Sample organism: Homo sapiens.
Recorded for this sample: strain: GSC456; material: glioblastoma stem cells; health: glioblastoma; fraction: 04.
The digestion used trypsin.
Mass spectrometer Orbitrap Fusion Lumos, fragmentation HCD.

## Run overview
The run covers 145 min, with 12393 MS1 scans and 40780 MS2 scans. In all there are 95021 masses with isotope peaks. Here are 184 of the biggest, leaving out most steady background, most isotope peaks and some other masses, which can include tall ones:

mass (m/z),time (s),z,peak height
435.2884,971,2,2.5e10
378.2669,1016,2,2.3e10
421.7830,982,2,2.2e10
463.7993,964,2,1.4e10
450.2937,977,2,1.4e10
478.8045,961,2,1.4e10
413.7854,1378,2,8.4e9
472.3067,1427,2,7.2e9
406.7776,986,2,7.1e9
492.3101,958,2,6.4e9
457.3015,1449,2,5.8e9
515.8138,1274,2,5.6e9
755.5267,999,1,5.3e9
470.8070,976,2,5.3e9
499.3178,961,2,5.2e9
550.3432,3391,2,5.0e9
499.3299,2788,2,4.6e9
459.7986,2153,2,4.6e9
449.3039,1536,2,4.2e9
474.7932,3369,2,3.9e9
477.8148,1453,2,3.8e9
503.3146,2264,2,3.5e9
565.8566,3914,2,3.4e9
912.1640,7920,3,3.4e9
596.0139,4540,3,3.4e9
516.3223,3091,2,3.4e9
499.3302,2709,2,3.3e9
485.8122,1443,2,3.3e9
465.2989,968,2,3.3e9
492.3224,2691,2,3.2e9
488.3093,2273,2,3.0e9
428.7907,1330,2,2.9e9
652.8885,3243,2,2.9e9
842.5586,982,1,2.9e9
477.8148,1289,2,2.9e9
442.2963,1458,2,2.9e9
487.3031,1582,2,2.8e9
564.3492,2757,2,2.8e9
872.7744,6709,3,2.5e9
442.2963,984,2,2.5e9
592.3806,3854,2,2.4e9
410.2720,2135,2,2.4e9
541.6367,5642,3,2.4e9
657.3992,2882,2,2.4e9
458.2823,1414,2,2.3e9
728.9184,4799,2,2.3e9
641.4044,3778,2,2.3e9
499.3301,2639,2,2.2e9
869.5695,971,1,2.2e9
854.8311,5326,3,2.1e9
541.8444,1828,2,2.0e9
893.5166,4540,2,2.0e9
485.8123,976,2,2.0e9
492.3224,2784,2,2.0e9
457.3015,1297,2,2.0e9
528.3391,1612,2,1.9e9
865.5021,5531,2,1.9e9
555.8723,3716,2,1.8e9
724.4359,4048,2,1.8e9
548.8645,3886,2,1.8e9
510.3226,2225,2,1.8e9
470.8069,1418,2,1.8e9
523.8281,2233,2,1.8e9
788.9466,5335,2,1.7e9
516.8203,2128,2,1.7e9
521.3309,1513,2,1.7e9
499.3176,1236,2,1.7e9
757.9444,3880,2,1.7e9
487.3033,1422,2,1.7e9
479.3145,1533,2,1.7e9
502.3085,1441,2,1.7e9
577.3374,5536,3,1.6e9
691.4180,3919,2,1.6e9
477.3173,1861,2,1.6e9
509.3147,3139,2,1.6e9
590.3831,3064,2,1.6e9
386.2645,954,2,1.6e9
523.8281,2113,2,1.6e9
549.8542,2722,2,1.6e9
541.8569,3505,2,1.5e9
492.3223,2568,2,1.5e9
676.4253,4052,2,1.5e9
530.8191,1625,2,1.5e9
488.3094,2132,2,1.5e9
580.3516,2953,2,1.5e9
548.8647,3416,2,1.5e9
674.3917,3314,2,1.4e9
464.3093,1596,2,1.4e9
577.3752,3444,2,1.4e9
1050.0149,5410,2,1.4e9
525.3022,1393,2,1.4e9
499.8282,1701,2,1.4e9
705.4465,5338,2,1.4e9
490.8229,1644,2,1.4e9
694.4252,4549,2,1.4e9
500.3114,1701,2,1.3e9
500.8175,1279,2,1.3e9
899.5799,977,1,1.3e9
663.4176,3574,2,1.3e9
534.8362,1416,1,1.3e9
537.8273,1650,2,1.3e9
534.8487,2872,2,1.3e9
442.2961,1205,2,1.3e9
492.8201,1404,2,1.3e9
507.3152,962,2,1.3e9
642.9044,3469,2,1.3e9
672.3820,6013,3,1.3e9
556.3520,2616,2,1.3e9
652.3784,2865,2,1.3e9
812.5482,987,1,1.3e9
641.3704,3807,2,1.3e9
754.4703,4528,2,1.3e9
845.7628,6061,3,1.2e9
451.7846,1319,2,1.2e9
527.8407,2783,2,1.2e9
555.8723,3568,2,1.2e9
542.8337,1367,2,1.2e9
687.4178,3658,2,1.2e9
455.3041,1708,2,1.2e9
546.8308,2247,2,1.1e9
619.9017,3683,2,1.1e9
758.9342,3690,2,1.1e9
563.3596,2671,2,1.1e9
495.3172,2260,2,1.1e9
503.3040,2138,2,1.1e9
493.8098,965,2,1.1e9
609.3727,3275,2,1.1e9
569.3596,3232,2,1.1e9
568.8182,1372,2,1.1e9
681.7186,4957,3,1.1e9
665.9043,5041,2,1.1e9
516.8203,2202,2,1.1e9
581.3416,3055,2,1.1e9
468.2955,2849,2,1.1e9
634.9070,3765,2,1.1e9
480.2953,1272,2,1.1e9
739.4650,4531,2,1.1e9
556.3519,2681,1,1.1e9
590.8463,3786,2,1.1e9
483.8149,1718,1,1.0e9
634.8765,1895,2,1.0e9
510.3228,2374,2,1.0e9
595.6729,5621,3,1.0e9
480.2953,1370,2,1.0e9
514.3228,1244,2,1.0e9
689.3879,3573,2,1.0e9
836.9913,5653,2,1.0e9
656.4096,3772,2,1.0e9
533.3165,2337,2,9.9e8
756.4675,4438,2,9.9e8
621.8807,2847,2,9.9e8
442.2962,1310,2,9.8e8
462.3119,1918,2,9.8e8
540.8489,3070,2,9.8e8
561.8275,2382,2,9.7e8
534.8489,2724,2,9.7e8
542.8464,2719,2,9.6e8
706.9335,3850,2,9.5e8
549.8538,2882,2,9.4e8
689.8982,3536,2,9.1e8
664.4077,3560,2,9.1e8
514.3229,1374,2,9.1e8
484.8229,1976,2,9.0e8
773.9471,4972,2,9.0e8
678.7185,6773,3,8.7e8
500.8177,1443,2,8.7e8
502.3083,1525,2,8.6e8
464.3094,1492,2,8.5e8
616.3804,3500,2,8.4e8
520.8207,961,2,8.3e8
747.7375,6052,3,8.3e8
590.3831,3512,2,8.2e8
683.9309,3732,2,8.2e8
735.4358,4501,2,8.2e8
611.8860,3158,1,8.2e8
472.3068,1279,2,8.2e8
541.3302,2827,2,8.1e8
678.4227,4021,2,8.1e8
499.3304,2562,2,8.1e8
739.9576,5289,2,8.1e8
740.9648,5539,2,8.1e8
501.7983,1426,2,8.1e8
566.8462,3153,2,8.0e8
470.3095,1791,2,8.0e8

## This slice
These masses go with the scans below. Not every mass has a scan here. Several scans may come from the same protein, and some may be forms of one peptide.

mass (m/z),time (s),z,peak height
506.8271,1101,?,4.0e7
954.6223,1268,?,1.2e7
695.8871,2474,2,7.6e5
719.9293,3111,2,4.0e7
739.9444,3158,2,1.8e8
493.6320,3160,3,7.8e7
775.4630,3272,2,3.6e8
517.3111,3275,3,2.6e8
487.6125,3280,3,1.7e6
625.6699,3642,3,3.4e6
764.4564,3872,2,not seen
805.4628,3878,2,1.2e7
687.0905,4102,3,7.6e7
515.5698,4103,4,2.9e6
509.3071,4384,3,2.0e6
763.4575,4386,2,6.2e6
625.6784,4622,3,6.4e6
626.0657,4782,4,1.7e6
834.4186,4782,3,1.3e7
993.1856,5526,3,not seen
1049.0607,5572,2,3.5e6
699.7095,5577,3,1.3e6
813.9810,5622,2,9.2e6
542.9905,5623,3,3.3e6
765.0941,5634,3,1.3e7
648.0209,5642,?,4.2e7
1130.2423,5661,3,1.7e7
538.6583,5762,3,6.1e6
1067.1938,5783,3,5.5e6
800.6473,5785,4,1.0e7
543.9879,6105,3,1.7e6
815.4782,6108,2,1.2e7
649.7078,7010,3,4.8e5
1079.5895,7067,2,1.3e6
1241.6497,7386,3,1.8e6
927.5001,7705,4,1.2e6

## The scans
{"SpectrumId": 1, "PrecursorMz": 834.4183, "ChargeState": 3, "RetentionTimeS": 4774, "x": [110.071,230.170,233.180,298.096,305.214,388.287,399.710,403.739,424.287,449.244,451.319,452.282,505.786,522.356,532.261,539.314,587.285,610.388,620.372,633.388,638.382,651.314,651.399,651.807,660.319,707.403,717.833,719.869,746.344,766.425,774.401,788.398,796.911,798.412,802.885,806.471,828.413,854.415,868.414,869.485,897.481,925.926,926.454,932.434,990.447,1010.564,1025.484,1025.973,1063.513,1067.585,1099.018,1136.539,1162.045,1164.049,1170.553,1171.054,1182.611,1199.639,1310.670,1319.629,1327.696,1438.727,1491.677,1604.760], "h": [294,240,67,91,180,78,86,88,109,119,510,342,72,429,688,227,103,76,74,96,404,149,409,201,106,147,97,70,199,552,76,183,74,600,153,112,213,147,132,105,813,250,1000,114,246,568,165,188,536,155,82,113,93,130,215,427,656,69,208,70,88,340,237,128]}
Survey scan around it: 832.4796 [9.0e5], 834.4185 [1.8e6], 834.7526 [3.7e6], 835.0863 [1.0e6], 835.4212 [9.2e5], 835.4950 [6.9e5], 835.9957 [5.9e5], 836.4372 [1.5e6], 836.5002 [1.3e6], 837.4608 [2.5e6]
Candidate peptides: {"[TMTpro]-FSVC[Carbamidomethyl]VLGDQQHC[Carbamidomethyl]DEAK[TMTpro]": "99%"}
Fragment matches:
y1 451.319
y2 522.356
y3 651.399
y4 766.425
y5 926.454
y6 1063.513
y6^2 532.261
y8 1319.629
y8^2 660.319
y9^2 717.833
y10 1491.677
y10^2 746.344
y11 1604.760
y11^2 802.885
y13^2 932.434
y15^2 1025.484
b1 452.282
b2 539.314
b3 638.382
b4 798.412
b5 897.481
b6 1010.564
b7 1067.585
b8 1182.611
b9 1310.670
b10 1438.727
b11^2 788.398
b12^2 868.414
b13^2 925.926
b14^2 990.447
b15^2 1025.973
y3-H2O 633.388
y7-H2O^2 587.285
y8-H2O^2 651.314
y8-NH3^2 651.807
b3-H2O 620.372
a1 424.287
a3 610.388
a5 869.485
parent-H2O^3 828.413
int(HC[Carbamidomethyl]) 298.096
immonium H 110.071
intact tag 305.214

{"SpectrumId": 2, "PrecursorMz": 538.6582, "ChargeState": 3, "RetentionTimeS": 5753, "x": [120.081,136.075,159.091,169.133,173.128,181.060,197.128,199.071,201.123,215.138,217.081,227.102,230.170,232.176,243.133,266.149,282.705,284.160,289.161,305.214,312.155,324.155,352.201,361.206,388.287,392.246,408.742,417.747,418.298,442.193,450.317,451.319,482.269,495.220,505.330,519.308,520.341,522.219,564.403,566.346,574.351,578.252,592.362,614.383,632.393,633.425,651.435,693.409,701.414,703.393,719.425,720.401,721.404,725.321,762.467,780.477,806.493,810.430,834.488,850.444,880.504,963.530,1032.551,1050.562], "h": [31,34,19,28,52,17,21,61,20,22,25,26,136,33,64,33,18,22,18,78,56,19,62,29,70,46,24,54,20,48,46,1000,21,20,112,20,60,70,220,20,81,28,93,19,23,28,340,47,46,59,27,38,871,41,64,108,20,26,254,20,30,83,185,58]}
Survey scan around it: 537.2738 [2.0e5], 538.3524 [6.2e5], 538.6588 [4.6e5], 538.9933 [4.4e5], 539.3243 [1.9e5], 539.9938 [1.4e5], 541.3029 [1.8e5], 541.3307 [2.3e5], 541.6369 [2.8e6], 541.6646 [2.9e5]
Candidate peptides: {"[TMTpro]-SLSELESLK[TMTpro]": "99%"}
Fragment matches:
y1 451.319
y2 564.403
y2^2 282.705
y3 651.435
y4 780.477
b1 392.246
b2 505.330
b3 592.362
b4 721.404
b5 834.488
b6 963.530
b7 1050.562
y3-H2O 633.425
y4-H2O 762.467
b3-H2O 574.351
b4-H2O 703.393
b7-H2O 1032.551
a4 693.409
a5 806.493
int(LS-CO) 173.128
int(SE-H2O) 199.071
int(LS) 201.123
int(EL-CO) 215.138
int(SE) 217.081
int(EL) 243.133
intact tag 305.214

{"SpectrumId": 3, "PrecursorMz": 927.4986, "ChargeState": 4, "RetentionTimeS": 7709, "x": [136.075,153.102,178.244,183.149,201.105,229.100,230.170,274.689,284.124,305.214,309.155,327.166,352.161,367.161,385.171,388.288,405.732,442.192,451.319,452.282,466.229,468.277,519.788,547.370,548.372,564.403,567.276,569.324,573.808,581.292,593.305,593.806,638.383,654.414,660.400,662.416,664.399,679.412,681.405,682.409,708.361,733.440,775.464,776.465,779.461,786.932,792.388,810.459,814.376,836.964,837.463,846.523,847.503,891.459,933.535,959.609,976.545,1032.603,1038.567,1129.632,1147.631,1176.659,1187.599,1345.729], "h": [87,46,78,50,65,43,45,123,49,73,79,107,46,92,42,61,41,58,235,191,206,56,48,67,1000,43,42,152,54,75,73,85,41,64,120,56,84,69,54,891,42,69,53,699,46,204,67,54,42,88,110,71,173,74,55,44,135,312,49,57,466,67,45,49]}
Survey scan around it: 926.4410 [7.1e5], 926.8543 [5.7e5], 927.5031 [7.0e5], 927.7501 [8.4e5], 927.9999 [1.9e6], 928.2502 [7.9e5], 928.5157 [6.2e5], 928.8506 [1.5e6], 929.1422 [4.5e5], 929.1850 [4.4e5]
Candidate peptides: {"[TMTpro]-YTLPPGVDPTQVSSSLSPEGTLTVEAPMPK[TMTpro]": "99%"}
Fragment matches:
y1 451.319
y2 548.372
y2^2 274.689
y3 679.412
y4 776.465
y5 847.503
y6 976.545
y8 1176.659
y13^2 837.463
b1 468.277
b2 569.324
b3 682.409
b4 779.461
b6 933.535
b7 1032.603
b8 1147.631
b10 1345.729
b3-H2O 664.399
a3 654.414
int(PM-CO) 201.105
int(PM) 229.100
int(PEG) 284.124
int(PTQ-H2O) 309.155
int(PTQ) 327.166
int(PEGT) 385.171
int(DPTQ) 442.192
int(PPGVD) 466.229
int(PGVDPT) 567.276
immonium Y 136.075
intact tag 305.214

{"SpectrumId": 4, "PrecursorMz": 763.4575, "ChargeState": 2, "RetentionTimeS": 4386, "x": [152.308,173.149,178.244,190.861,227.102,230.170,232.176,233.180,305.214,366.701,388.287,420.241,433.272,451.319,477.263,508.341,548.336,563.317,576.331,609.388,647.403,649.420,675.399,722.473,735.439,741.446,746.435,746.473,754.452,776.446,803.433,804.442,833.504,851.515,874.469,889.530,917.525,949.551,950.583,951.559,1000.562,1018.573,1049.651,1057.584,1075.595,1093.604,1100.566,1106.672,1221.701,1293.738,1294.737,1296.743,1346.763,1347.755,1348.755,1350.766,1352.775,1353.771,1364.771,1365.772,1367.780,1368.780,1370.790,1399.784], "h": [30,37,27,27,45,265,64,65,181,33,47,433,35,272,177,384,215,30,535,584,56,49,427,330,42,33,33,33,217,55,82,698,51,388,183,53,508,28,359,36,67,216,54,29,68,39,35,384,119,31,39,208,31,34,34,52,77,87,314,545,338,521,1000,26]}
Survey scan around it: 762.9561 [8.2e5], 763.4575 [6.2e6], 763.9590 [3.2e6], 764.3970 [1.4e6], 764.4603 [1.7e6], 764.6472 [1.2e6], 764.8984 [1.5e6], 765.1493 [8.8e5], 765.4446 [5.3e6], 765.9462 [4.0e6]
Candidate peptides: {"[TMTpro]-DGVVEITGK[TMTpro]": "99%"}
Fragment matches:
y1 451.319
y2 508.341
y3 609.388
y4 722.473
y5 851.515
y6 950.583
y7 1049.651
y8 1106.672
b1 420.241
b2 477.263
b3 576.331
b4 675.399
b5 804.442
b6 917.525
b7 1018.573
b8 1075.595
y5-H2O 833.504
b7-H2O 1000.562
b8-H2O 1057.584
a3 548.336
a4 647.403
a5 776.446
a6 889.530
parent-H2O^2 754.452
intact tag 305.214

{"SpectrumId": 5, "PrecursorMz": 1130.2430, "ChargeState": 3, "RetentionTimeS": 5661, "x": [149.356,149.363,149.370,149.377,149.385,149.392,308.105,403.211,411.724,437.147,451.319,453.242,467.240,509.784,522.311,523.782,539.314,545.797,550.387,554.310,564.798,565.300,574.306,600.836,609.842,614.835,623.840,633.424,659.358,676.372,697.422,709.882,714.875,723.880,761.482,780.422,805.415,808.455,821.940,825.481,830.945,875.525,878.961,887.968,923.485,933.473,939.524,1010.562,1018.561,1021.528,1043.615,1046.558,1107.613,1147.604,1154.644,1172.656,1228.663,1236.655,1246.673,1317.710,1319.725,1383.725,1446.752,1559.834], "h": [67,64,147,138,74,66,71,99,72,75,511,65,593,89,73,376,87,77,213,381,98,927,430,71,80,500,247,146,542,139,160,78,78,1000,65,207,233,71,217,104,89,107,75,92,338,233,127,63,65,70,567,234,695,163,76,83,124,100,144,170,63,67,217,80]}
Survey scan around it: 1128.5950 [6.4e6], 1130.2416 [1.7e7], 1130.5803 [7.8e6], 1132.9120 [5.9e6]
Candidate peptides: {"[TMTpro]-AYHEQLTVAEITNAC[Carbamidomethyl]FEPANQM[Oxidation]VK[TMTpro]": "99%"}
Fragment matches:
y1 451.319
y2 550.387
y3 697.422
y4 825.481
y5 939.524
y6 1010.562
y7 1107.613
y7^2 554.310
y8 1236.655
y9 1383.725
b2 539.314
b3 676.372
b4 805.415
b4^2 403.211
b5 933.473
b5^2 467.240
b6 1046.558
b6^2 523.782
b7 1147.604
b7^2 574.306
b8 1246.673
b8^2 623.840
b9 1317.710
b9^2 659.358
b10 1446.752
b10^2 723.880
b11 1559.834
b11^2 780.422
b12^2 830.945
b13^2 887.968
b14^2 923.485
y3-CH4SO 633.424
y4-CH4SO 761.482
y4-NH3 808.455
y5-CH4SO 875.525
y7-CH4SO 1043.615
y7-CH4SO^2 522.311
y7-NH3^2 545.797
y8-CH4SO 1172.656
y9-CH4SO 1319.725
b7-H2O^2 565.300
b8-H2O 1228.663
b8-H2O^2 614.835
b10-H2O^2 714.875
b12-H2O^2 821.940
b13-H2O^2 878.961
a6 1018.561
int(C[Carbamidomethyl]F) 308.105
int(C[Carbamidomethyl]FE) 437.147

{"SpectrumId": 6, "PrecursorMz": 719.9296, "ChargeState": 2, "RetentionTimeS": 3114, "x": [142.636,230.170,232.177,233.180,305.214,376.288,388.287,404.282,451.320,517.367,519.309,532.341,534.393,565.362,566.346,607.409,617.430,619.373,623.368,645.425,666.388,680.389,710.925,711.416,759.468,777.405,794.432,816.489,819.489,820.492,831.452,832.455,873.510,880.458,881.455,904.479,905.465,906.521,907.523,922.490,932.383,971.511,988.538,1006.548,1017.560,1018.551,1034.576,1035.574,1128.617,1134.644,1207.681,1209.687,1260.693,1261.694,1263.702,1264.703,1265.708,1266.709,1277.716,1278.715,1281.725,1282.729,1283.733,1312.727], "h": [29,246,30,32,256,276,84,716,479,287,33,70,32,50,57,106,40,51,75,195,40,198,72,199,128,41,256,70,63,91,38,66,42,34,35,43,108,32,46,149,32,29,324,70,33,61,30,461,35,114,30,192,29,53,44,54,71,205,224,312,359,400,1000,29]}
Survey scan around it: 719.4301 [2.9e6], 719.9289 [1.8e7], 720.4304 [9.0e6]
Candidate peptides: {"[TMTpro]-VLQNGGDK[TMTpro]": "99%"}
Fragment matches:
y1 451.320
y2 566.346
y3 623.368
y4 680.389
y5 794.432
y6 922.490
y7 1035.574
b1 404.282
b2 517.367
b3 645.425
b4 759.468
b5 816.489
b6 873.510
b7 988.538
y5-NH3 777.405
y6-H2O 904.479
y6-NH3 905.465
y7-H2O 1017.560
y7-NH3 1018.551
b7-NH3 971.511
a1 376.288
a3 617.430
parent-H2O^2 710.925
parent-NH3^2 711.416
intact tag 305.214
Further peaks fit a co-eluting peptide: [TMTpro]-VQSPDGVK[TMTpro] (2+), giving b2 532.341, y3 607.409, b3 619.373, y5 819.489, b5 831.452, y6 906.521, y7 1034.576

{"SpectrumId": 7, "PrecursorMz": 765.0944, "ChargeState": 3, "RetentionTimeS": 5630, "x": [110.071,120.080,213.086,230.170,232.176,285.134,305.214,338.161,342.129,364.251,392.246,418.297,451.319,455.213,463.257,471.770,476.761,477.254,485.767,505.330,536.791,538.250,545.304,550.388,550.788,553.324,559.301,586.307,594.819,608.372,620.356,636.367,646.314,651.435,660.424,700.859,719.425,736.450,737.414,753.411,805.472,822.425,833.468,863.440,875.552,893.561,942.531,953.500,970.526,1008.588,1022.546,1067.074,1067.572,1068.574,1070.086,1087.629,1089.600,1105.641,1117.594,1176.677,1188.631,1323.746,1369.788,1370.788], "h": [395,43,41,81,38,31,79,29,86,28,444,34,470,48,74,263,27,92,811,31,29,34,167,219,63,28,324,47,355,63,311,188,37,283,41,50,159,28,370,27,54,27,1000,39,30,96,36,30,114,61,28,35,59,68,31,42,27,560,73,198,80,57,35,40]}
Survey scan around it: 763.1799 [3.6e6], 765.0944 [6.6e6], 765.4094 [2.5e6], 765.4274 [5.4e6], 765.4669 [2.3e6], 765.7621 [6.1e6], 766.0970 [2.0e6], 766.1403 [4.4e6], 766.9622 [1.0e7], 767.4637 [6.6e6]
Candidate peptides: {"[TMTpro]-SLDVNHFAPDELTVK[TMTpro]": "99%"}
Fragment matches:
y1 451.319
y2 550.388
y3 651.435
y5 893.561
y6 1008.588
y7 1105.641
y7^2 553.324
y8 1176.677
y9 1323.746
b1 392.246
b2 505.330
b3 620.356
b4 719.425
b5 833.468
b6 970.526
b6^2 485.767
b7 1117.594
b7^2 559.301
b8 1188.631
b8^2 594.819
b10^2 700.859
y5-H2O 875.552
y7-H2O 1087.629
b6-NH3 953.500
b6-H2O^2 476.761
b6-NH3^2 477.254
b7-NH3^2 550.788
b8-NH3^2 586.307
b13-H2O^2 863.440
a1 364.251
a5 805.472
a6 942.531
a7 1089.600
int(PD) 213.086
int(HF) 285.134
int(PDE) 342.129
int(PDEL) 455.213
immonium H 110.071
immonium F 120.080
intact tag 305.214

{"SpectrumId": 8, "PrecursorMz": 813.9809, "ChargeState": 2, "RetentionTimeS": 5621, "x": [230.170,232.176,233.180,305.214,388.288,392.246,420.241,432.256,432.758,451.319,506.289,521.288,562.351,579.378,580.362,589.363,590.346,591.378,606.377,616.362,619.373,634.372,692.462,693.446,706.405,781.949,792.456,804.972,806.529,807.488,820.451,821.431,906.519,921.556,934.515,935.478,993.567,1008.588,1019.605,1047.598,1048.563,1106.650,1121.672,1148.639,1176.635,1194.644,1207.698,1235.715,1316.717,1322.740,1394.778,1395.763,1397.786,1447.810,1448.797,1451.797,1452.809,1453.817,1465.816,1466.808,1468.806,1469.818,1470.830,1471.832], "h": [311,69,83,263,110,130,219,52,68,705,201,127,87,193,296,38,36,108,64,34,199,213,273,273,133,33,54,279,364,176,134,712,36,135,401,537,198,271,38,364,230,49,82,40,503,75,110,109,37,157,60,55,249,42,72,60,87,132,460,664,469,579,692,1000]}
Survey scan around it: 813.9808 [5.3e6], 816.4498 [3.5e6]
Candidate peptides: {"[TMTpro]-SNLSDLLEK[TMTpro]": "99%"}
Fragment matches:
y1 451.319
y2 580.362
y3 693.446
y4 806.529
y5 921.556
y6 1008.588
y7 1121.672
y8 1235.715
b1 392.246
b2 506.289
b3 619.373
b4 706.405
b5 821.431
b6 934.515
b7 1047.598
b8 1176.635
y2-H2O 562.351
a3 591.378
a6 906.519
a7 1019.605
a8 1148.639
parent-H2O^2 804.972
intact tag 305.214

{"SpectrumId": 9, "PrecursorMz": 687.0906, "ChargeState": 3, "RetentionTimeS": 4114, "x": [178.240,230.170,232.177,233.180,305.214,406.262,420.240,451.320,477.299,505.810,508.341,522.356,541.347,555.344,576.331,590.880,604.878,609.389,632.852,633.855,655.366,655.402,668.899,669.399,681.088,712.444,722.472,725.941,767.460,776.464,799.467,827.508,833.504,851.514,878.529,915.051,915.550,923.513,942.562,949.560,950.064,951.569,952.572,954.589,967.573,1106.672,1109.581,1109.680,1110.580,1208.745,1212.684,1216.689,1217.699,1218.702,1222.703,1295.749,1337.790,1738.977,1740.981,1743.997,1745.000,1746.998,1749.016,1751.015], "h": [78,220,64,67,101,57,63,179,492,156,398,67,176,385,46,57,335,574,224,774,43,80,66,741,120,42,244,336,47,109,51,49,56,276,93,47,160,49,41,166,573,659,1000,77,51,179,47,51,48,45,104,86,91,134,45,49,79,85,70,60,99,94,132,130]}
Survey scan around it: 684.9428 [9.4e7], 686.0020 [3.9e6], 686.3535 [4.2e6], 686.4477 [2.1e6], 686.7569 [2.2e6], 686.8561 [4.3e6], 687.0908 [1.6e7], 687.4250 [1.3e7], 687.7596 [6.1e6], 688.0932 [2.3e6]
Relative to scan 4, the neutral mass is about 533.35 Da heavier. The peaks in common include that scan's y1, y2, y3, y4, y5 and y8. Moved by the same mass: scan 4's b3 to 1109.680 (b5 here), b4 to 1208.745 (b6 here), b5 to 1337.790 (b7 here).
Candidate peptides: {"[TMTpro]-TK[TMTpro]DGVVEITGK[TMTpro]": "99%"}
Fragment matches:
y1 451.320
y2 508.341
y3 609.389
y4 722.472
y5 851.514
y8 1106.672
y10^2 827.508
b1 406.262
b3^2 477.299
b4^2 505.810
b5 1109.680
b5^2 555.344
b6 1208.745
b6^2 604.878
b7 1337.790
b7^2 669.399
b8^2 725.941
b9^2 776.464
y5-H2O 833.504
b9-H2O^2 767.460
parent-H2O^3 681.088
intact tag 305.214

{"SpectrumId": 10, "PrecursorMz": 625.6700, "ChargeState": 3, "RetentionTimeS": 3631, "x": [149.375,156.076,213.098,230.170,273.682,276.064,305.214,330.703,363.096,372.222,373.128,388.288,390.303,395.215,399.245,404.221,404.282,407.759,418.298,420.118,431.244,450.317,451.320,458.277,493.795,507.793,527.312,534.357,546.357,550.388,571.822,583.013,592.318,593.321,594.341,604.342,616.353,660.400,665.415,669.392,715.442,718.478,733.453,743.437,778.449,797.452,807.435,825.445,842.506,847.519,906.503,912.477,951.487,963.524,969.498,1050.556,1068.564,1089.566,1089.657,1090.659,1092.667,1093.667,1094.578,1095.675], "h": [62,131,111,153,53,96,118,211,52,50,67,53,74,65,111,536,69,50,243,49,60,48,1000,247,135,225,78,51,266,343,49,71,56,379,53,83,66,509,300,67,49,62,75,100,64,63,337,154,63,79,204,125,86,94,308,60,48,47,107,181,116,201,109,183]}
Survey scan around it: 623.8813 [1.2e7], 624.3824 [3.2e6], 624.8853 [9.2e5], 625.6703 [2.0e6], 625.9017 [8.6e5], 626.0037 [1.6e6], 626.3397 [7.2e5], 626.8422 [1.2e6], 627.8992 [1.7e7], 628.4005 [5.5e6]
Candidate peptides: {"[TMTpro]-IQNM[Oxidation]VGSC[Carbamidomethyl]DVK[TMTpro]": "99%"}
Fragment matches:
y1 451.320
y2 550.388
y3 665.415
y4 825.445
y5 912.477
y6 969.498
y7 1068.564
b1 418.298
b2 546.357
b3 660.400
b4 807.435
b5 906.503
b6 963.524
b7 1050.556
y4-H2O^2 404.221
y6-H2O 951.487
b4-CH4SO 743.437
b5-CH4SO 842.506
a1 390.303
int(C[Carbamidomethyl]D) 276.064
int(SC[Carbamidomethyl]D) 363.096
int(GSC[Carbamidomethyl]D) 420.118
intact tag 305.214

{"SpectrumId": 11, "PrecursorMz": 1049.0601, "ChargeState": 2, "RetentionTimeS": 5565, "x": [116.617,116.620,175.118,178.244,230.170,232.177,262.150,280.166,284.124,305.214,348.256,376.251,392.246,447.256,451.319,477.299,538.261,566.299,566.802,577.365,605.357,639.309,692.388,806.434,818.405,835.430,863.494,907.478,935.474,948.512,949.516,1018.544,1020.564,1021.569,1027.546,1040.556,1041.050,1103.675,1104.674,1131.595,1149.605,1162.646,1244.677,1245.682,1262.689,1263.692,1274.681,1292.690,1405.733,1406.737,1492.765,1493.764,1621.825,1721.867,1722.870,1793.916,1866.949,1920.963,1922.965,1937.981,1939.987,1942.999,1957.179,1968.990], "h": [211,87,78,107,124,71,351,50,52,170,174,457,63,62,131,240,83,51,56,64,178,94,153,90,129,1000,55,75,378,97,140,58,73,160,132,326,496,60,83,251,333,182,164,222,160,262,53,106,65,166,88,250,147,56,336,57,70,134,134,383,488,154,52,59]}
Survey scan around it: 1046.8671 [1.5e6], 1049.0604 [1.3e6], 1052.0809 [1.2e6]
Candidate peptides: {"[TMTpro]-ATQSNEITIPVTFESR": "99%"}
Fragment matches:
y1 175.118
y2 262.150
y4 538.261
y5 639.309
y7 835.430
y8 948.512
y10 1162.646
y12 1405.733
y13 1492.765
y15 1721.867
b1 376.251
b2 477.299
b3 605.357
b4 692.388
b5 806.434
b6 935.474
b8 1149.605
b9 1262.689
y7-NH3 818.405
b8-H2O 1131.595
b9-H2O 1244.677
a1 348.256
a3 577.365
a6 907.478
parent-NH3^2 1040.556
intact tag 305.214
parent-NH3^2 M+1 1041.050
b9-H2O M+1 1245.682

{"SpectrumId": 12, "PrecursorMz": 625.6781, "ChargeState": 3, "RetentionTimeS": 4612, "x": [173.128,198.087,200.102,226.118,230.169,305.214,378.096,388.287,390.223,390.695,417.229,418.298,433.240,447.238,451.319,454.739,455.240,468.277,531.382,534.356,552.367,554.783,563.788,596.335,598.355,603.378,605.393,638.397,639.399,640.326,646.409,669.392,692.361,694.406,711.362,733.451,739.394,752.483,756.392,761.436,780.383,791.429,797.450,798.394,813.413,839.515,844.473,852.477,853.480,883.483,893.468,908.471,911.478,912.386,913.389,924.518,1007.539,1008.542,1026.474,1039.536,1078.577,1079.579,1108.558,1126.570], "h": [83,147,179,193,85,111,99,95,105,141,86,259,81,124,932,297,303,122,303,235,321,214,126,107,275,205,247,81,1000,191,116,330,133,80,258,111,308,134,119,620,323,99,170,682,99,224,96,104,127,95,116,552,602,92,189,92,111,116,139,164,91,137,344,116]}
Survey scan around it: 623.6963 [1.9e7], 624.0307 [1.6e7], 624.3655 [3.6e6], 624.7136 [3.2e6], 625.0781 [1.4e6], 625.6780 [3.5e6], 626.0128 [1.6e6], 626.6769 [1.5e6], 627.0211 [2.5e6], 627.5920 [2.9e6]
Candidate peptides: {"[TMTpro]-LIDDM[Oxidation]VAQAM[Oxidation]K[TMTpro]": "99%"}
Fragment matches:
y1 451.319
y2 598.355
y3 669.392
y4 797.450
b1 418.298
b2 531.382
b3 646.409
b4 761.436
b5 908.471
b6 1007.539
b7 1078.577
y2-CH4SO 534.356
y3-CH4SO 605.393
y4-CH4SO 733.451
b5-CH4SO 844.473
int(DDM[Oxidation]) 378.096
intact tag 305.214
b6 M+1 1008.542

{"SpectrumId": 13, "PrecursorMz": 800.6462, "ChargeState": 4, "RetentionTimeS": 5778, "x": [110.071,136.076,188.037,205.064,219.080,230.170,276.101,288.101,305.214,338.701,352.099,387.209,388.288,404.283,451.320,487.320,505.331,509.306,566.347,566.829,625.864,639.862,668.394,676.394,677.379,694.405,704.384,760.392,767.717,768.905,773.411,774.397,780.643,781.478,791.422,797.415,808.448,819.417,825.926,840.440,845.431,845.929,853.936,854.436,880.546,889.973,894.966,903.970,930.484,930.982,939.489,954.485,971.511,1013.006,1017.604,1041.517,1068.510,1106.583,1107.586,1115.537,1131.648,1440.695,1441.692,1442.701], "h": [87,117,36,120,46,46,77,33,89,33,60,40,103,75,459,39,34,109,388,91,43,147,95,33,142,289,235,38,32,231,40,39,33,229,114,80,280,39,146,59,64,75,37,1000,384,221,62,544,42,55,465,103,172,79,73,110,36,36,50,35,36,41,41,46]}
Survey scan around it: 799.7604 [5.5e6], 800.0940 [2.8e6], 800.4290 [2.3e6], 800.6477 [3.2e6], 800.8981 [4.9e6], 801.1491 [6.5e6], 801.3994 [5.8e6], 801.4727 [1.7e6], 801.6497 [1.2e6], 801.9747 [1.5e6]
Candidate peptides: {"[TMTpro]-VTYLVHNFEEGGGVAM[Oxidation]GM[Oxidation]YNQDK[TMTpro]": "99%"}
Fragment matches:
y1 451.320
y2 566.347
y3 694.405
y4 808.448
y5 971.511
b1 404.283
b2 505.331
b3 668.394
b4 781.478
b5 880.546
b6 1017.604
b6^2 509.306
b7 1131.648
b8^2 639.862
b9^2 704.384
b10^2 768.905
b11^2 797.415
b12^2 825.926
b13^2 854.436
b14^2 903.970
b15^2 939.489
b16^2 1013.006
b17^2 1041.517
y3-H2O 676.394
y3-NH3 677.379
y3-H2O^2 338.701
y4-NH3 791.422
y5-NH3 954.485
b2-H2O 487.320
b10-NH3^2 760.392
b13-H2O^2 845.431
b13-NH3^2 845.929
b14-H2O^2 894.966
b15-H2O^2 930.484
b15-NH3^2 930.982
int(M[Oxidation]G) 205.064
int(AM[Oxidation]) 219.080
int(AM[Oxidation]G) 276.101
int(M[Oxidation]GM[Oxidation]) 352.099
immonium H 110.071
immonium Y 136.076
intact tag 305.214

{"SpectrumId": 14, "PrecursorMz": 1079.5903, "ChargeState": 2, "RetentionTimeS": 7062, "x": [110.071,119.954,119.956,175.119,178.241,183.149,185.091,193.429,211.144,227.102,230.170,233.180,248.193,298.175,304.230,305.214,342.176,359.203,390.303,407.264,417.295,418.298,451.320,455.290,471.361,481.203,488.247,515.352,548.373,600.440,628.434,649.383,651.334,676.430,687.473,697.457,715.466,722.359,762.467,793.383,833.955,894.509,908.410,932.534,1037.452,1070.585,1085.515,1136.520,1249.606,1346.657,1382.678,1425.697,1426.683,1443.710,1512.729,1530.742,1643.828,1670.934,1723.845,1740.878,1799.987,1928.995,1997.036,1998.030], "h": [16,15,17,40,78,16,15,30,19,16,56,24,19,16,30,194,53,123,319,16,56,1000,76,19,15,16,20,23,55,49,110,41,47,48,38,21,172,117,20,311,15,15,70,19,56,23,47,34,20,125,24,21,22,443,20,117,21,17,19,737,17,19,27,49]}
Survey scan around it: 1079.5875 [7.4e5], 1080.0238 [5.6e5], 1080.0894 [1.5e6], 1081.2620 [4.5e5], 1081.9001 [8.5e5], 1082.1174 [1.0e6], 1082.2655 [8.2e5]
Candidate peptides: {"[TMTpro]-LPLSPPLVEDSAFEPSR": "99%"}
Fragment matches:
y1 175.119
y3 359.203
y4 488.247
y7 793.383
y8 908.410
y9 1037.452
y10 1136.520
y11 1249.606
y12 1346.657
y13 1443.710
y13^2 722.359
y14 1530.742
y15 1643.828
y16 1740.878
b1 418.298
b2 515.352
b3 628.434
b4 715.466
b13 1670.934
b14 1799.987
y3-NH3 342.176
y13-H2O 1425.697
y13-NH3 1426.683
y14-H2O 1512.729
y16-NH3 1723.845
b4-H2O 697.457
a1 390.303
a3 600.440
a4 687.473
parent-H2O^2 1070.585
int(PL-CO) 183.149
int(SP) 185.091
int(PL) 211.144
int(EP) 227.102
int(PLS) 298.175
int(PPLV) 407.264
int(PPLVED) 651.334
intact tag 305.214

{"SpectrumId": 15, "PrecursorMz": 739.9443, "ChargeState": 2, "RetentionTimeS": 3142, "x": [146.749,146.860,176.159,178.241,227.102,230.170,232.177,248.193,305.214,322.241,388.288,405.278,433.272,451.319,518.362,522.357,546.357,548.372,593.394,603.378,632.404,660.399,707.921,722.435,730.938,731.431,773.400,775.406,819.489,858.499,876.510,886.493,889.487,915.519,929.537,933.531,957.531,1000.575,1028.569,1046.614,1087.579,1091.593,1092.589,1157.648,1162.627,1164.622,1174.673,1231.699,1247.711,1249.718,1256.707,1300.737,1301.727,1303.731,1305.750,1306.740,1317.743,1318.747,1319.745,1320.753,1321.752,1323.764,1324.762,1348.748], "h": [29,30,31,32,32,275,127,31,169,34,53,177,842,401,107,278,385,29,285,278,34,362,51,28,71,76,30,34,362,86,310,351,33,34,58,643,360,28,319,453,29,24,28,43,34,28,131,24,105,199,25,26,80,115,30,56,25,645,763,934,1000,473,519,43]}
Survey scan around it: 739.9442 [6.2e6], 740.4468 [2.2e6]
Candidate peptides: {"[TMTpro]-QLGGPEAAK[TMTpro]": "99%"}
Fragment matches:
y1 451.319
y2 522.357
y3 593.394
y4 722.435
y5 819.489
y6 876.510
y7 933.531
y8 1046.614
b1 433.272
b2 546.357
b3 603.378
b4 660.399
b6 886.493
b7 957.531
b8 1028.569
y6-H2O 858.499
y7-H2O 915.519
a1 405.278
a2 518.362
a4 632.404
a7 929.537
a8 1000.575
parent-H2O^2 730.938
parent-NH3^2 731.431
int(PE) 227.102
intact tag 305.214

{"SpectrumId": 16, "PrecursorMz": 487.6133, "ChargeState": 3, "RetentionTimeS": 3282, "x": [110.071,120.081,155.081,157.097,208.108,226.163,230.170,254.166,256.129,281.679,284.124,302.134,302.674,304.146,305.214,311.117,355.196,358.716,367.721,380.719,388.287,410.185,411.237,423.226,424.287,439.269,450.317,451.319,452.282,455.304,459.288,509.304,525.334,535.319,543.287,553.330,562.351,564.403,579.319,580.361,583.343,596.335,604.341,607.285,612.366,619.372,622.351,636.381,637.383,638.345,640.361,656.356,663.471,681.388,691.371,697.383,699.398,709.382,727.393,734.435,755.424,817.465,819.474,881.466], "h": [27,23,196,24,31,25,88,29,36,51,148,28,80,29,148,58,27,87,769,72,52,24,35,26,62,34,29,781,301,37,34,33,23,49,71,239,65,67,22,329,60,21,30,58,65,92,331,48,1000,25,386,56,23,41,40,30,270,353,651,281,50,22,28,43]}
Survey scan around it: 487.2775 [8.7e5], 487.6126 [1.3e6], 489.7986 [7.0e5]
Candidate peptides: {"[TMTpro]-FTSSPGEK[TMTpro]": "99%"}
Fragment matches:
y1 451.319
y1^2 226.163
y2 580.361
y3 637.383
y4 734.435
y4^2 367.721
y5^2 411.237
b1 452.282
b2 553.330
b3 640.361
b4 727.393
b6 881.466
y2-H2O 562.351
y2-H2O^2 281.679
y3-H2O 619.372
y4-H2O^2 358.716
b2-H2O 535.319
b3-H2O 622.351
b4-H2O 709.382
a1 424.287
a2 525.334
a3 612.366
a4 699.398
int(PG) 155.081
int(PGE) 284.124
immonium F 120.081
intact tag 305.214

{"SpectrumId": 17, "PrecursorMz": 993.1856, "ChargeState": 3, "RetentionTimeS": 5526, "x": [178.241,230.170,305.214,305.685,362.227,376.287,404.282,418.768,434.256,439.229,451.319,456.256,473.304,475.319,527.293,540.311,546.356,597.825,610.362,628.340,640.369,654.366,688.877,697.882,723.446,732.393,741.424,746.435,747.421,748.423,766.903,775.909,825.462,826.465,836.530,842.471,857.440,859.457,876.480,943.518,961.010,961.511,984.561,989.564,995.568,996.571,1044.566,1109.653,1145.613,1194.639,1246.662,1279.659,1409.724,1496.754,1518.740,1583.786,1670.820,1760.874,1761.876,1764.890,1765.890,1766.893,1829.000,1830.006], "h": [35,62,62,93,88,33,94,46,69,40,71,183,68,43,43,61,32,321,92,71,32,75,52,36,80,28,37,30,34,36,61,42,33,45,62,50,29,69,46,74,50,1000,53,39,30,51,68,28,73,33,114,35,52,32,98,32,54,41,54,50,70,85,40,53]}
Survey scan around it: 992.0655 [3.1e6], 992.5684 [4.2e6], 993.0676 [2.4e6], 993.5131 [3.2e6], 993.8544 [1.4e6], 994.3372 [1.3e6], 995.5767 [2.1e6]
Candidate peptides: {"[TMTpro]-PAHLLQDDISSSYTTTTTITAPPSR": "99%"}
Fragment matches:
y4 456.256
y5 527.293
y6 628.340
y7 741.424
y8 842.471
y9 943.518
y10 1044.566
y11 1145.613
y12 1246.662
y13 1409.724
y14 1496.754
y15 1583.786
y16 1670.820
b2 473.304
b3 610.362
b3^2 305.685
b4 723.446
b4^2 362.227
b5 836.530
b5^2 418.768
b7^2 540.311
b8 1194.639
b8^2 597.825
b9^2 654.366
b10^2 697.882
y4-NH3 439.229
y17-H2O 1765.890
b10-H2O^2 688.877
b11-H2O^2 732.393
b12-H2O^2 775.909
b13-H2O^2 857.440
intact tag 305.214
y17-H2O M+1 1766.893

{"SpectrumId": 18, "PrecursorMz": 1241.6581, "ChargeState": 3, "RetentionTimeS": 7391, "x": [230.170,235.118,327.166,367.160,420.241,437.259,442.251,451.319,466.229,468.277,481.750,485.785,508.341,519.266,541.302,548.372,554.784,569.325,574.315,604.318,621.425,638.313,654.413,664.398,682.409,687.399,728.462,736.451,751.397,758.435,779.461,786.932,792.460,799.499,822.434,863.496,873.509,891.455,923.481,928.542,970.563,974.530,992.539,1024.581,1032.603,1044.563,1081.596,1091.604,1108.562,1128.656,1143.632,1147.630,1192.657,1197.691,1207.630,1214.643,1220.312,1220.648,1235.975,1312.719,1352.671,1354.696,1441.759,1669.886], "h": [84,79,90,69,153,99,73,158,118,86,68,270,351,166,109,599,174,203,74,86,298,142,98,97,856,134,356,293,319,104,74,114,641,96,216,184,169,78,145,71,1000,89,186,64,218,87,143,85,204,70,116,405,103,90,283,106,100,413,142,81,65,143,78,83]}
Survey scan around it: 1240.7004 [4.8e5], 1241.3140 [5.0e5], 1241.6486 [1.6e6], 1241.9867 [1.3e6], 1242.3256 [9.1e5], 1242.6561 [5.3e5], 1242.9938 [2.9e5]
Compared with scan 3, the neutral mass is about 15.99 Da heavier. The peaks in common include scan 3's b1, b2, b3, b4, b7, b8, y1 and y2. Moved by the same mass: scan 3's y4 to 792.460, y5 to 863.496, y6 to 992.539, y8 to 1192.657.
Candidate peptides: {"[TMTpro]-YTLPPGVDPTQVSSSLSPEGTLTVEAPM[Oxidation]PK[TMTpro]": "90%"}
Fragment matches:
y1 451.319
y2 548.372
y4 792.460
y5 863.496
y6 992.539
y7 1091.604
y8 1192.657
b1 468.277
b2 569.325
b3 682.409
b4 779.461
b7 1032.603
b8 1147.630
y4-CH4SO 728.462
y5-CH4SO 799.499
y6-CH4SO 928.542
y6-H2O 974.530
y8-CH4SO 1128.656
b3-H2O 664.398
a3 654.413
parent-NH3^3 1235.975
int(PTQ) 327.166
int(PPGVD) 466.229

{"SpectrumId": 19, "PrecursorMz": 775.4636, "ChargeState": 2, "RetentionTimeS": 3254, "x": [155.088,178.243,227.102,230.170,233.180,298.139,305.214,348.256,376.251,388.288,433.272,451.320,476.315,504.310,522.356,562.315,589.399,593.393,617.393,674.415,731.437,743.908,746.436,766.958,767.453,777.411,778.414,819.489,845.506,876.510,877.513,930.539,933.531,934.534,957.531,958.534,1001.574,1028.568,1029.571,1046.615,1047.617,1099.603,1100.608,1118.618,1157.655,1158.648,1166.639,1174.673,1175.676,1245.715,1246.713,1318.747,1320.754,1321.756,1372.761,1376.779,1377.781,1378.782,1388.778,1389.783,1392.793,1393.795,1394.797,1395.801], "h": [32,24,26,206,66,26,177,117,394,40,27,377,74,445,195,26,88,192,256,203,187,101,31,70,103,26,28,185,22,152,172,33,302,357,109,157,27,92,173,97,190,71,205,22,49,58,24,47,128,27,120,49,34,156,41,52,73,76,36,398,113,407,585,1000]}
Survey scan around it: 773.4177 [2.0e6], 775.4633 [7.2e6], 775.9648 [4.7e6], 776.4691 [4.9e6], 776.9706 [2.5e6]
Against scan 15, the neutral mass is about 71.04 Da heavier. Shared peaks include that scan's y1, y2, y3, y5, y6, y7 and y8. Shifted by that mass: scan 15's b1 to 504.310 (b2 here), b2 to 617.393 (b3 here), b3 to 674.415 (b4 here), b4 to 731.437 (b5 here), b6 to 957.531 (b7 here).
Candidate peptides: {"[TMTpro]-AQLGGPEAAK[TMTpro]": "99%"}
Fragment matches:
y1 451.320
y2 522.356
y3 593.393
y5 819.489
y6 876.510
y7 933.531
y8 1046.615
y9 1174.673
b1 376.251
b2 504.310
b3 617.393
b4 674.415
b5 731.437
b7 957.531
b8 1028.568
b9 1099.603
y9-NH3 1157.655
a1 348.256
a2 476.315
a3 589.399
int(PE) 227.102
int(PEA) 298.139
intact tag 305.214
y7 M+1 934.534
y9-NH3 M+1 1158.648

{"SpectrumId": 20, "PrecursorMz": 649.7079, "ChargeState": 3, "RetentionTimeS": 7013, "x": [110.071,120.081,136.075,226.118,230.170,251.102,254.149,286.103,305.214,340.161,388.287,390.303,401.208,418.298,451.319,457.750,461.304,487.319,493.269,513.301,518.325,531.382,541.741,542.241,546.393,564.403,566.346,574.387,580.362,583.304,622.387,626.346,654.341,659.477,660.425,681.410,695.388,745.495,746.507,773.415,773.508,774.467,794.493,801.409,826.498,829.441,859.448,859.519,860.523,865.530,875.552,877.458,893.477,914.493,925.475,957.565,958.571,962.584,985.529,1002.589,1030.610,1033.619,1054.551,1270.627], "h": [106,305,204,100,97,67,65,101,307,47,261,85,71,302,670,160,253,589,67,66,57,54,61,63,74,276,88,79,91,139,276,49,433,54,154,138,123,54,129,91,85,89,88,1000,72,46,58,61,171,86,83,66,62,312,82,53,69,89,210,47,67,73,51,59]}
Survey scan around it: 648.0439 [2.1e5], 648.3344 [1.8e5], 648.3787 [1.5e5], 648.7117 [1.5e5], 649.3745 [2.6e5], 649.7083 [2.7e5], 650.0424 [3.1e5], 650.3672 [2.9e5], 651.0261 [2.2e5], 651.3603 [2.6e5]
Candidate peptides: {"[TMTpro]-YDAFLASES[Dehydrated]LIK[TMTpro]": "70%", "anything else": "30%"}
Fragment matches:
y1 451.319
y2 564.403
y4 746.507
y5 875.552
y6 962.584
y7 1033.619
b2 583.304
b3 654.341
b4 801.409
b5 914.493
b6 985.529
b9 1270.627
y2-H2O 546.393
y3-H2O 659.477
b7-H2O 1054.551
a3 626.346
a4 773.415
int(SES[Dehydrated]) 286.103
immonium F 120.081
immonium Y 136.075
intact tag 305.214

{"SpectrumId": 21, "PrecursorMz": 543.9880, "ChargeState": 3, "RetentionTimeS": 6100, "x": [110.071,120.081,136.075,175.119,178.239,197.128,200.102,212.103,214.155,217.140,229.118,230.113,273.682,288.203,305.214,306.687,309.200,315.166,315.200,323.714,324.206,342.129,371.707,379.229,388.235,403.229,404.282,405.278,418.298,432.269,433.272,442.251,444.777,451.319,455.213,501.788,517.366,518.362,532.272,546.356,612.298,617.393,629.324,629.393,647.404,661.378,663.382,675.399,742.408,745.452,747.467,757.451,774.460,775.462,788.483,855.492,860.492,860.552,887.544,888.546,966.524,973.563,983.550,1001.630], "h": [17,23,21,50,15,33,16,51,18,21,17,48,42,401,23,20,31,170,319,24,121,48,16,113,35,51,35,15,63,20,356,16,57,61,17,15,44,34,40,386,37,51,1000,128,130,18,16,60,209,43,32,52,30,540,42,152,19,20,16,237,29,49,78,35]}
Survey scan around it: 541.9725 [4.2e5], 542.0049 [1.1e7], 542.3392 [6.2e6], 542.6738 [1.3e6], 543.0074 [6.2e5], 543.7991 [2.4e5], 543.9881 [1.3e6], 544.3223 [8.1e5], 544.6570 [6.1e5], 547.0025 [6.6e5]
Candidate peptides: {"[TMTpro]-QITQLLPEDLR": "99%"}
Fragment matches:
y1 175.119
y2 288.203
y3 403.229
y4 532.272
y5 629.324
y5^2 315.166
y6 742.408
y6^2 371.707
y7 855.492
y8 983.550
b1 433.272
b2 546.356
b3 647.404
b4 775.462
b5 888.546
b6 1001.630
y5-NH3 612.298
y8-NH3 966.524
b3-H2O 629.393
b4-H2O 757.451
a1 405.278
a2 518.362
a4 747.467
a5 860.552
int(TQ-H2O) 212.103
int(DL) 229.118
int(TQ) 230.113
int(PED) 342.129
int(LPED) 455.213
intact tag 305.214

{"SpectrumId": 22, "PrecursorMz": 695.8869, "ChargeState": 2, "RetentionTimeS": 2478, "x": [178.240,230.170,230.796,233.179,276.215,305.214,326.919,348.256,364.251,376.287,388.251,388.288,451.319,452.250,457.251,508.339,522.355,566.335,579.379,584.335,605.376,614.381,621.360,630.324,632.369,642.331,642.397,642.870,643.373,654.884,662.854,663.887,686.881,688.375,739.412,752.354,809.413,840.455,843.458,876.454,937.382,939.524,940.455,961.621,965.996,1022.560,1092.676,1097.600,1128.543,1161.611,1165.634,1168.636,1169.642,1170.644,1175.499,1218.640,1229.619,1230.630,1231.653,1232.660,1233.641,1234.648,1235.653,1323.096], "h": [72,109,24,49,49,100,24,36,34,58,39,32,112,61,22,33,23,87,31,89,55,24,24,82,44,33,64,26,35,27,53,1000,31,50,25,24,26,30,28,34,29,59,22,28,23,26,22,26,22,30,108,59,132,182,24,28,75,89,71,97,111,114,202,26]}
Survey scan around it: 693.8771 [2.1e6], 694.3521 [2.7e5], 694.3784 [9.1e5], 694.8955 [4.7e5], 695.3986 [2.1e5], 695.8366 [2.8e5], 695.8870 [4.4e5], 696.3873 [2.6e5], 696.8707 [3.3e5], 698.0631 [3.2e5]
Candidate peptides: {"[TMTpro]-M[Oxidation]VC[Carbamidomethyl]TGAK[TMTpro]": "90%"}
Fragment matches:
y1 451.319
y2 522.355
y3 579.379
y5 840.455
y6 939.524
b1 452.250
b6 940.455
b6-CH4SO 876.454
parent-CH4SO^2 663.887
parent-H2O^2 686.881
intact tag 305.214

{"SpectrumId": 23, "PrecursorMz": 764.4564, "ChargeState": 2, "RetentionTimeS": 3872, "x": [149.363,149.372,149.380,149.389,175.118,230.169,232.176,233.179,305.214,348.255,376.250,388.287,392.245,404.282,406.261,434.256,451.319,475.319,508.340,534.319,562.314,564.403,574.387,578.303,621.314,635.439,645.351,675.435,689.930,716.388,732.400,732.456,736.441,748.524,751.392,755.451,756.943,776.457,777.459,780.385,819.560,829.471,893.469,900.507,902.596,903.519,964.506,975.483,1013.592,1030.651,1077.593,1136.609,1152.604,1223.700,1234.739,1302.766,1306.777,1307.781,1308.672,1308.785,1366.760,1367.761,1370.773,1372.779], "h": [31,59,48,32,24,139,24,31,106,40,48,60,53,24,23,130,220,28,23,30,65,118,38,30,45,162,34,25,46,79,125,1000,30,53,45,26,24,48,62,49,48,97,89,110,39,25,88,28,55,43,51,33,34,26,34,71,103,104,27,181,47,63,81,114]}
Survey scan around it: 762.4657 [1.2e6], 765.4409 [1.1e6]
Candidate peptides: {"[TMTpro]-EQM[Oxidation]AIALK[TMTpro]": "99%"}
Fragment matches:
y1 451.319
y2 564.403
y3 635.439
y4 748.524
y5 819.560
b1 434.256
b2 562.314
b4 780.385
b5 893.469
b6 964.506
b7 1077.593
y6-CH4SO 902.596
y7-CH4SO 1030.651
b3-CH4SO 645.351
b4-CH4SO 716.388
b5-CH4SO 829.471
b6-CH4SO 900.507
b7-CH4SO 1013.592
a1 406.261
a2 534.319
parent-CH4SO^2 732.456
parent-H2O^2 755.451
intact tag 305.214

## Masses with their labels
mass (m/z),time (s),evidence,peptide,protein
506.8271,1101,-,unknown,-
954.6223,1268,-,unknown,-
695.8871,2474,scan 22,[TMTpro]-M[Oxidation]VC[Carbamidomethyl]TGAK[TMTpro],TBP (or a close relative)
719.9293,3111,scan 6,[TMTpro]-VLQNGGDK[TMTpro],SCD
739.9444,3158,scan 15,[TMTpro]-QLGGPEAAK[TMTpro],HSPB1
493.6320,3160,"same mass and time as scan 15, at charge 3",[TMTpro]-QLGGPEAAK[TMTpro],HSPB1
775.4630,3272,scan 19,[TMTpro]-AQLGGPEAAK[TMTpro],HSPB1
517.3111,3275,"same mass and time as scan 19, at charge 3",[TMTpro]-AQLGGPEAAK[TMTpro],HSPB1
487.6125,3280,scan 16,[TMTpro]-FTSSPGEK[TMTpro],POGLUT2
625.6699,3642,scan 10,[TMTpro]-IQNM[Oxidation]VGSC[Carbamidomethyl]DVK[TMTpro],TBP
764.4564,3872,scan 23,[TMTpro]-EQM[Oxidation]AIALK[TMTpro],KANK1
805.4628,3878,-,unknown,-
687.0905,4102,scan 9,[TMTpro]-TK[TMTpro]DGVVEITGK[TMTpro],HSPB1
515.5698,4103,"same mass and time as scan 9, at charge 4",[TMTpro]-TK[TMTpro]DGVVEITGK[TMTpro],HSPB1
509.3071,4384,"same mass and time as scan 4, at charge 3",[TMTpro]-DGVVEITGK[TMTpro],HSPB1
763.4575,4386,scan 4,[TMTpro]-DGVVEITGK[TMTpro],HSPB1
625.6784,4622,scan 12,[TMTpro]-LIDDM[Oxidation]VAQAM[Oxidation]K[TMTpro],IDH1
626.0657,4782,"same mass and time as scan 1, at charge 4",[TMTpro]-FSVC[Carbamidomethyl]VLGDQQHC[Carbamidomethyl]DEAK[TMTpro],RPL10A
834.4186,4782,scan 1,[TMTpro]-FSVC[Carbamidomethyl]VLGDQQHC[Carbamidomethyl]DEAK[TMTpro],RPL10A
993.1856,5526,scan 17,[TMTpro]-PAHLLQDDISSSYTTTTTITAPPSR,SCD
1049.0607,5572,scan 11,[TMTpro]-ATQSNEITIPVTFESR,HSPB1
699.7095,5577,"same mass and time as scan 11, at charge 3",[TMTpro]-ATQSNEITIPVTFESR,HSPB1
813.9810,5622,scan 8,[TMTpro]-SNLSDLLEK[TMTpro],POGLUT2
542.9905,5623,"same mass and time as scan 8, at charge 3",[TMTpro]-SNLSDLLEK[TMTpro],POGLUT2
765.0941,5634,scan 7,[TMTpro]-SLDVNHFAPDELTVK[TMTpro],HSPB1
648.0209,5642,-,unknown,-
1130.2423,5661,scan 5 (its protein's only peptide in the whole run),[TMTpro]-AYHEQLTVAEITNAC[Carbamidomethyl]FEPANQM[Oxidation]VK[TMTpro],TUBA1C (rests on one peptide)
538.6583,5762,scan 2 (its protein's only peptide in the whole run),[TMTpro]-SLSELESLK[TMTpro],OSBP (rests on one peptide)
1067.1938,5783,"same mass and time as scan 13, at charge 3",[TMTpro]-VTYLVHNFEEGGGVAM[Oxidation]GM[Oxidation]YNQDK[TMTpro],IDH1
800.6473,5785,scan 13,[TMTpro]-VTYLVHNFEEGGGVAM[Oxidation]GM[Oxidation]YNQDK[TMTpro],IDH1
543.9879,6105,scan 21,[TMTpro]-QITQLLPEDLR,HDDC2
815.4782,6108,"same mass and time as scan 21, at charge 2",[TMTpro]-QITQLLPEDLR,HDDC2
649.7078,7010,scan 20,[TMTpro]-YDAFLASES[Dehydrated]LIK[TMTpro] (uncertain),"RPL10A, if the peptide is right"
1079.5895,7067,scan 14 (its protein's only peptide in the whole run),[TMTpro]-LPLSPPLVEDSAFEPSR,MOCS2 (rests on one peptide)
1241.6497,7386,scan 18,[TMTpro]-YTLPPGVDPTQVSSSLSPEGTLTVEAPM[Oxidation]PK[TMTpro],HSPB1
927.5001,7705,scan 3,[TMTpro]-YTLPPGVDPTQVSSSLSPEGTLTVEAPMPK[TMTpro],HSPB1

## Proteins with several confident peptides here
- Scans 3, 4, 7, 9, 11, 15, 18 and 19: 7 peptides of Heat shock protein beta-1 (HSPB1, P04792). These scans cover residues 98-123, 142-171 and 173-198 of its 205 residues.
- Scans 6 and 17: 2 peptides of Stearoyl-CoA desaturase (SCD, O00767). These scans cover residues 2-34 of its 359 residues.
- Scans 8 and 16: 2 peptides of Protein O-glucosyltransferase 2 (POGLUT2, Q6UW63). These scans cover residues 62-69 and 413-421 of its 502 residues.
- Scans 10 and 22: 2 peptides of TATA-box-binding protein (TBP, P20226). These scans cover residues 219-225 and 255-265 of its 339 residues. 1 of the peptides could also come from a close relative.
- Scans 12 and 13: 2 peptides of Isocitrate dehydrogenase [NADP] cytoplasmic (IDH1, O75874). These scans cover residues 165-187 and 250-260 of its 414 residues.